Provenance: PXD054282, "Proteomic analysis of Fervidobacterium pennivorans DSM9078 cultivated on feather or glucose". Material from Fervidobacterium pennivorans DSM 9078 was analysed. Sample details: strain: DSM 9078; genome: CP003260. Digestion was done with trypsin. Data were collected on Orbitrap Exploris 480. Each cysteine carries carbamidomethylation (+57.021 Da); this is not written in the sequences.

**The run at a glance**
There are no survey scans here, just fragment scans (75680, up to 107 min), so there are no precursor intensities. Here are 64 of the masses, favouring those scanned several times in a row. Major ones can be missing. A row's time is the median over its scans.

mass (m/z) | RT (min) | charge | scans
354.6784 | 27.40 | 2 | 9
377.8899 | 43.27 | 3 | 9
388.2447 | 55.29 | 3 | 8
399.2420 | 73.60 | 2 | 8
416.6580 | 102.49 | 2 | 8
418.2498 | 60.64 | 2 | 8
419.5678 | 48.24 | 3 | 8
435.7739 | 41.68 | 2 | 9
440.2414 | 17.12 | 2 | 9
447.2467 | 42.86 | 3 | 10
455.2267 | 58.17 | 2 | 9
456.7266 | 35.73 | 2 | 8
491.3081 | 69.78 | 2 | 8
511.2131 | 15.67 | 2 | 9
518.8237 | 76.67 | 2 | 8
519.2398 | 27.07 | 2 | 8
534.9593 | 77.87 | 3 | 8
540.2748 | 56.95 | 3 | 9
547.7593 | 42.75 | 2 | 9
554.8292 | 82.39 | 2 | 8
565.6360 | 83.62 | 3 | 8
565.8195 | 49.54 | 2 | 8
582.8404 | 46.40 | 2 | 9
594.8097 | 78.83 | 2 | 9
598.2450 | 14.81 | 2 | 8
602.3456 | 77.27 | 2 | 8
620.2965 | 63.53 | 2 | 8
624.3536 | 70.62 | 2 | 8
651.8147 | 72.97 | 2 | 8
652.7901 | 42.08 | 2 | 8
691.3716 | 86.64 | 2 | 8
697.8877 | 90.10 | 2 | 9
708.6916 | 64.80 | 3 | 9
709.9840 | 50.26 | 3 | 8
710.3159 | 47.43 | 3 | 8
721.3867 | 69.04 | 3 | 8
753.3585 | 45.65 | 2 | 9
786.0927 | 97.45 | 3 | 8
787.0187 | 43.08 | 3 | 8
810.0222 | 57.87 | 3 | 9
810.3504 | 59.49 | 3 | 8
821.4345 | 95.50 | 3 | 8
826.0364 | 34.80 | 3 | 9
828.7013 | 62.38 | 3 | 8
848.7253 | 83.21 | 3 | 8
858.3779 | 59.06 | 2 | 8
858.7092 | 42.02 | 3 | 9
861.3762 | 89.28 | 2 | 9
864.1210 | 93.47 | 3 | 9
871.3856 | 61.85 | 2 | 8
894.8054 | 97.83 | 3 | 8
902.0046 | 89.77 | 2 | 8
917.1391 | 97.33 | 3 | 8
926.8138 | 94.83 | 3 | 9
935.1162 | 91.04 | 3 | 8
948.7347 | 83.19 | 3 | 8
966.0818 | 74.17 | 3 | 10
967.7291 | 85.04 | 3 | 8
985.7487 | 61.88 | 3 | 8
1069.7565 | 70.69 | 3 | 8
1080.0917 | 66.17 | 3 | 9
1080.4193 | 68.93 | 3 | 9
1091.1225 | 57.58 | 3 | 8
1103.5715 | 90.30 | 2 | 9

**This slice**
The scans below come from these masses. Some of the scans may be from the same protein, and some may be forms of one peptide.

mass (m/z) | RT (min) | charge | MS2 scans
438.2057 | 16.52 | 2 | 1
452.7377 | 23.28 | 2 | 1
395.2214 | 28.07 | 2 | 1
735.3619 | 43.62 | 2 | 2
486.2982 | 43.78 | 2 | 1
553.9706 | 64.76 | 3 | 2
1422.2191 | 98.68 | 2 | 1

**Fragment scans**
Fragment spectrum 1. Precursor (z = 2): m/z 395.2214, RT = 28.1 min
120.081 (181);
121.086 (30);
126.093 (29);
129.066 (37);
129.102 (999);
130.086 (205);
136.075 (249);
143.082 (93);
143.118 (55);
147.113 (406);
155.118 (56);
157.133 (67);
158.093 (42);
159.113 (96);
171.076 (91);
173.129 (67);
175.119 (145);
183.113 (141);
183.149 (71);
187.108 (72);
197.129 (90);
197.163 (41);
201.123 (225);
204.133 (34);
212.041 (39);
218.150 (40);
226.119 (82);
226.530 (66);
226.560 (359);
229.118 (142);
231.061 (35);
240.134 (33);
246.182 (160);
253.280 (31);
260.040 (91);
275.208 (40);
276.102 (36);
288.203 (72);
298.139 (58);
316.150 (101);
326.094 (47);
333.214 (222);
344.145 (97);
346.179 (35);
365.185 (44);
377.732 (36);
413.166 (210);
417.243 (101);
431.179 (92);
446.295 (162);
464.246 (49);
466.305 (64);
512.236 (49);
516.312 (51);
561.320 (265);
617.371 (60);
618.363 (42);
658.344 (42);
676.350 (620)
Fragment annotation: y1 +K = 147.11; y2 +V = 246.18; y3 +S = 333.21; y4 +I = 446.30; y5 +D = 561.32; y6 +D = 676.35; b2 +ID = 229.12; b3 +D = 344.15; y1-H2O = 129.10; y1-NH3 = 130.09; y6-H2O = 658.34; a2 = 201.12; a3 = 316.15; int. DDIS = 431.18
ID: IDDISVK (probable, 95%)

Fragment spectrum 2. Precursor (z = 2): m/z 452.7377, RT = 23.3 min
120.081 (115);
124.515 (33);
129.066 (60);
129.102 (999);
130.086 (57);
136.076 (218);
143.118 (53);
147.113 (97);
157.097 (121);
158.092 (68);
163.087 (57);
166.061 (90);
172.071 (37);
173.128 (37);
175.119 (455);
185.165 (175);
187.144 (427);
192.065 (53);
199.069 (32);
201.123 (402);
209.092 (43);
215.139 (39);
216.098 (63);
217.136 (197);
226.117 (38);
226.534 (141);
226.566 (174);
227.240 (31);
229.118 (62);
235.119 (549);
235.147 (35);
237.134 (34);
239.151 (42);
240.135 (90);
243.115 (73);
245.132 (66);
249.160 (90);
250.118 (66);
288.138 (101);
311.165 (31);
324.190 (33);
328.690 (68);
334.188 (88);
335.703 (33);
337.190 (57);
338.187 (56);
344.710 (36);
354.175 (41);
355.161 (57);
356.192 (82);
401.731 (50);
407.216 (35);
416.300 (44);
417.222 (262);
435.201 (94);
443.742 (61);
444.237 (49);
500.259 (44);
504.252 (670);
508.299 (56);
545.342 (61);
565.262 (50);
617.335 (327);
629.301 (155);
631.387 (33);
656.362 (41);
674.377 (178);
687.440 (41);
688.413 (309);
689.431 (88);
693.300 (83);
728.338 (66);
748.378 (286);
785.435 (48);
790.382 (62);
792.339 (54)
Fragment annotation: y1 +R = 175.12; y4 +GGQ = 417.22; y5 +S = 504.25; y6 +L = 617.34; y7 +M = 748.38; b2 +GV = 157.10; b3 +M = 288.14; y1-NH3 = 158.09; a2 = 129.10
ID: GVMLSGGQR (confident, 98%)

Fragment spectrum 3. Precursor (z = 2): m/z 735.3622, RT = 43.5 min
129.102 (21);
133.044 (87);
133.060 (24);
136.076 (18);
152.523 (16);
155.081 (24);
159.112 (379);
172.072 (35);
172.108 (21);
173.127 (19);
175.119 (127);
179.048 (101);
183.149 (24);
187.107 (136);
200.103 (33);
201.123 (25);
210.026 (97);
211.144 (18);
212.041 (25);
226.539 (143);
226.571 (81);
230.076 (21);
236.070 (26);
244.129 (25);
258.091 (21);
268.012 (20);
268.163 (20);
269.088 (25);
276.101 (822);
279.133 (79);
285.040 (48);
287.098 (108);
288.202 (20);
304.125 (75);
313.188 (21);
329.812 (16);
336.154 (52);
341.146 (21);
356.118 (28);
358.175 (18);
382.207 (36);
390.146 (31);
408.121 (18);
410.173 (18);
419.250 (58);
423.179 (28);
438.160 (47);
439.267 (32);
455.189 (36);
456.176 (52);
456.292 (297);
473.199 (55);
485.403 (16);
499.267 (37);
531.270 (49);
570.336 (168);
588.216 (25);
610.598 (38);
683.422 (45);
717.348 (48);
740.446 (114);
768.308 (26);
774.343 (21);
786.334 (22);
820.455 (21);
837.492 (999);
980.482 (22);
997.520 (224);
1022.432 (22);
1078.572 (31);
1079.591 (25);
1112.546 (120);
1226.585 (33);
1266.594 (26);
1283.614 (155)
Fragment annotation: y1 +R = 175.12; y2 +I = 288.20; y4 +PA = 456.29; y5 +N = 570.34; y6 +L = 683.42; y7 +G = 740.45; y8 +P = 837.49; y8++ = 419.25; y9 +C = 997.52; y9++ = 499.27; y10 +D = 1112.55; y11 +N = 1226.59; y12 +G = 1283.61; b2 +SV = 187.11; b3 +G = 244.13; b4 +N = 358.18; b5 +D = 473.20; y4-NH3 = 439.27; y12-NH3 = 1266.59; b4-NH3 = 341.15; b5-H2O = 455.19; b5-NH3 = 456.18; a2 = 159.11; int. PG = 155.08; int. GN = 172.07; int. ND = 230.08; int. CP = 258.09; int. PGL = 268.16; int. GND = 287.10; int. PGLN = 382.21; imm. C(cam) = 133.04
ID: SVGNDCPGLNPAIR (confident, 99%)

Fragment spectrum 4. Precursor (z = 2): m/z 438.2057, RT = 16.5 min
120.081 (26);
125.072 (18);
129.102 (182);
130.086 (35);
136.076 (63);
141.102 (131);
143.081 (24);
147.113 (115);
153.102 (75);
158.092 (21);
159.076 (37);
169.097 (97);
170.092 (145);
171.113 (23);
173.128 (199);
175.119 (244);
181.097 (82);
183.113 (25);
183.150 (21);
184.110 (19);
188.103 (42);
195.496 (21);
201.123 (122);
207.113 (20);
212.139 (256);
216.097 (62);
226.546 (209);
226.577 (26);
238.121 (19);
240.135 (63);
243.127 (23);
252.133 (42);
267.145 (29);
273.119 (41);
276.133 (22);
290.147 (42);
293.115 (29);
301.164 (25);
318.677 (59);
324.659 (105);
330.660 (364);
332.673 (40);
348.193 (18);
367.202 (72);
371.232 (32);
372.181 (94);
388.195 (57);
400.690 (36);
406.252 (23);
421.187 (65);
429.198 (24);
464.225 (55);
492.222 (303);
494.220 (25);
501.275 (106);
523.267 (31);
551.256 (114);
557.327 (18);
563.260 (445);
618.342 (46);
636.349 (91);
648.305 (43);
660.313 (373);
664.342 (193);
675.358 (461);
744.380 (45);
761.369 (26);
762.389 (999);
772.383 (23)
Fragment annotation: y1 +R = 175.12; y2 +D = 290.15; y3 +M = 421.19; y4 +A = 492.22; y5 +A = 563.26; y6 +P = 660.31; y6++ = 330.66; y7 +T = 761.37; b3 +GGT = 216.10; y1-NH3 = 158.09; y2-NH3 = 273.12; y7-H2O++ = 372.18; y8-H2O++ = 400.69; a3 = 188.10; p-H2O++ = 429.20; int. PAA = 240.14
ID: GGTPAAMDR (confident, 99%)

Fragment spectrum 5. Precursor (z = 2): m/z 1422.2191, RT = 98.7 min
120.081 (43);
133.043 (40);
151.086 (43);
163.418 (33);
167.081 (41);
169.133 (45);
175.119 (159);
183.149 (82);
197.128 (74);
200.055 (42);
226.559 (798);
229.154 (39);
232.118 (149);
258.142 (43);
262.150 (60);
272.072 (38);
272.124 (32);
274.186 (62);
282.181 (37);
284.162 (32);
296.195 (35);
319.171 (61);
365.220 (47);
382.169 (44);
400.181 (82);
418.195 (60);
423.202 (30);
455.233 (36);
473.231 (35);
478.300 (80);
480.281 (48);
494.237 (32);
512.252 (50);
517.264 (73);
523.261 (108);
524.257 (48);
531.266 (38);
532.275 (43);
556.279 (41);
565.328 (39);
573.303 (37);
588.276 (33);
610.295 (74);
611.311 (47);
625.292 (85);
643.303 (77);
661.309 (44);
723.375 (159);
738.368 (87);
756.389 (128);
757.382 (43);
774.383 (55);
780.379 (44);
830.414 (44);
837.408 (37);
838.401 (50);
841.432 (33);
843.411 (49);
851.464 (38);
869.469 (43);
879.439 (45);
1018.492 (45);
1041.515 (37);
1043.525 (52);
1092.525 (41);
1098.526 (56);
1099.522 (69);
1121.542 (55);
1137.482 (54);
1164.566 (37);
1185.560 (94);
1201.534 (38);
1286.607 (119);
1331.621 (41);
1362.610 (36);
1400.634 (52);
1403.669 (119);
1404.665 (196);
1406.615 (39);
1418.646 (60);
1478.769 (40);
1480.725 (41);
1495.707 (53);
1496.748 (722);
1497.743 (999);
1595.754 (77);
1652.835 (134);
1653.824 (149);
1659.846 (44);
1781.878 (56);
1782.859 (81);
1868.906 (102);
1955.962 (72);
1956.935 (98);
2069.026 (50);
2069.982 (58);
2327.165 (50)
Fragment annotation: none made
ID: no reliable match

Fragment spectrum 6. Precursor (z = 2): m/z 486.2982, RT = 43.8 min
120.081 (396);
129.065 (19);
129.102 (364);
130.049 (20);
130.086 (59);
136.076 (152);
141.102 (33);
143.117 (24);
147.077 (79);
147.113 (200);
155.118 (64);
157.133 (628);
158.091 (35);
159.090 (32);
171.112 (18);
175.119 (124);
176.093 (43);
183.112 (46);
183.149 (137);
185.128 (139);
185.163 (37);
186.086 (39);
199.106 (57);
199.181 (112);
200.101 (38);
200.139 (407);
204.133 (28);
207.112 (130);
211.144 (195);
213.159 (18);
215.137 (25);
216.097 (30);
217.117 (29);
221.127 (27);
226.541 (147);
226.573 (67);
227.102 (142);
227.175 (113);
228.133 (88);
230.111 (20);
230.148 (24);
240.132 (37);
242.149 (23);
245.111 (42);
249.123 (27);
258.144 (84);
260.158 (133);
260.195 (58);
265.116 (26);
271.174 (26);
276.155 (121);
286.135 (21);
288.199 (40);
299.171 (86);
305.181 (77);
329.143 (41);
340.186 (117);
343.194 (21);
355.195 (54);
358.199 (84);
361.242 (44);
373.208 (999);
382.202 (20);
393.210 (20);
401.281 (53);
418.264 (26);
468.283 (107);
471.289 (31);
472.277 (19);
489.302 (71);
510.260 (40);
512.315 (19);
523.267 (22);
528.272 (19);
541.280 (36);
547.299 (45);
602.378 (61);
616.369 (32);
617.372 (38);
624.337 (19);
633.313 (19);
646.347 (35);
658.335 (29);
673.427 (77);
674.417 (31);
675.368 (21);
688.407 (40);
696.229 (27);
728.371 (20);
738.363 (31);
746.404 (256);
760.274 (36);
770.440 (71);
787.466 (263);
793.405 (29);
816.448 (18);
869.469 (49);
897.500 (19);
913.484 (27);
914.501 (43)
Fragment annotation: y1 +K = 147.11; y2 +I = 260.20; y3 +T = 361.24; y4 +Q = 489.30; y5 +L = 602.38; y6 +A = 673.43; y7 +N = 787.47; b2 +AI = 185.13; b3 +N = 299.17; y1-H2O = 129.10; y1-NH3 = 130.09; y4-H2O = 471.29; y4-NH3 = 472.28; y7-NH3 = 770.44; a2 = 157.13; a3 = 271.17
ID: AINALQTIK (confident, 99%)

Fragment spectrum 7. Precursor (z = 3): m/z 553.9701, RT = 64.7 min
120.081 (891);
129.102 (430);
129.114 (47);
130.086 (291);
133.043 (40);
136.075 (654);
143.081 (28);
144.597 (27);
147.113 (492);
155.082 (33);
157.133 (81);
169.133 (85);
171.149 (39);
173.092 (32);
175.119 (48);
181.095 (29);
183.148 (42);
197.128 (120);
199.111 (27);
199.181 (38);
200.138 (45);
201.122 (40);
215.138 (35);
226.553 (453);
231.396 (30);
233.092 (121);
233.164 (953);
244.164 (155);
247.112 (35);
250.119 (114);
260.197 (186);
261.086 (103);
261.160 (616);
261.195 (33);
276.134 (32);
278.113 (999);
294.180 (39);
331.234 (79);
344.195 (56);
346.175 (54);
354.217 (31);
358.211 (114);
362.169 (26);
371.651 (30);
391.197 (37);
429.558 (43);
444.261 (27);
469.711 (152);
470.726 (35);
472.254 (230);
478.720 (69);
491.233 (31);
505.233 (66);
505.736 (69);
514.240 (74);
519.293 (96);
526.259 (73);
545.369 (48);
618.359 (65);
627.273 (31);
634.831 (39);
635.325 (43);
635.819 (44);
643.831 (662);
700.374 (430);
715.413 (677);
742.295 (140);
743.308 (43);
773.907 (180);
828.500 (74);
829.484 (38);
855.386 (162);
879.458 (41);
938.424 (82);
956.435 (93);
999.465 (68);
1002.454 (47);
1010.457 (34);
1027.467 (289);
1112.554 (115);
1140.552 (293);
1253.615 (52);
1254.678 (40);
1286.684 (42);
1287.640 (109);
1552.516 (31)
Fragment annotation: y1 +K = 147.11; y2 +I = 260.20; y3 +A = 331.23; y5 +LT = 545.37; y11++ = 643.83; y11+++ = 429.56; y12++ +I = 700.37; y13++ +F = 773.91; b2 +LF = 261.16; y1-H2O = 129.10; y1-NH3 = 130.09; y11-H2O++ = 634.83; y11-NH3++ = 635.33; a2 = 233.16; int. FIP = 358.21; int. PERDE = 627.27; int. PERDED = 742.30; imm. F = 120.08; imm. R = 129.11
ID: LFIPERDEDLTAIK (confident, 99%)

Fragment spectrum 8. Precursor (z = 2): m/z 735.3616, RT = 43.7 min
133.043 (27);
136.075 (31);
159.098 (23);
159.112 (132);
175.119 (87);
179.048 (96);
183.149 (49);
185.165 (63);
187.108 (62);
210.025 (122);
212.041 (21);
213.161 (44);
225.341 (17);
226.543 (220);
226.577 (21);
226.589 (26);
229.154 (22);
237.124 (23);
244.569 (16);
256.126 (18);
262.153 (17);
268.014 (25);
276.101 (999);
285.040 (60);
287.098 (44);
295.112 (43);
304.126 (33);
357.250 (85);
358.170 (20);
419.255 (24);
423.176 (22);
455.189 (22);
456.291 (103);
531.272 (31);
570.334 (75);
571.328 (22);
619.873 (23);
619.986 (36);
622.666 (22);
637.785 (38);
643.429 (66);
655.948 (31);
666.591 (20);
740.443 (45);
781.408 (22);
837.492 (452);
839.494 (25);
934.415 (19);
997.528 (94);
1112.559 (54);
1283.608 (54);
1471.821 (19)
The same precursor as scan 3 and at about the same time. The peaks in common include scan 3's y4, y5, y7, y8, y8++, y9, y10 and y12.
Fragment annotation: y1 +R = 175.12; y4 +PAI = 456.29; y5 +N = 570.33; y7 +GL = 740.44; y8 +P = 837.49; y8++ = 419.26; y9 +C = 997.53; y10 +D = 1112.56; y12 +GN = 1283.61; b2 +SV = 187.11; b4 +GN = 358.17; b5-H2O = 455.19; a2 = 159.11; int. GND = 287.10; imm. C(cam) = 133.04
ID: SVGNDCPGLNPAIR (confident, 99%)

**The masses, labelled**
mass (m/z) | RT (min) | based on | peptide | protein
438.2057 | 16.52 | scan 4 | GGTPAAMDR | 6-phosphofructokinase (H9UE75)
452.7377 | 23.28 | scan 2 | GVMLSGGQR | ABC-type multidrug transport system, ATPase and permease component (H9UD40)
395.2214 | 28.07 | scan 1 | IDDISVK | ABC-type multidrug transport system, ATPase and permease component (H9UD40)
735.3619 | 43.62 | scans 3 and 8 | SVGNDCPGLNPAIR | 6-phosphofructokinase (H9UE75)
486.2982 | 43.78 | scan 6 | AINALQTIK | ABC-type multidrug transport system, ATPase and permease component (H9UD40)
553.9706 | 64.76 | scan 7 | LFIPERDEDLTAIK | 6-phosphofructokinase (H9UE75)
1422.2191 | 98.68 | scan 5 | unassigned | -

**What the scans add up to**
- Scans 1, 2 and 6: 3 peptides of ABC-type multidrug transport system, ATPase and permease component (Ferpe_1356, H9UD40). These scans cover residues 66-74, 356-362 and 494-502 of its 600 residues.
- Scans 3, 4, 7 and 8: 3 peptides of 6-phosphofructokinase (Ferpe_1765, H9UE75). These scans cover residues 8-21, 72-85 and 268-276 of its 333 residues.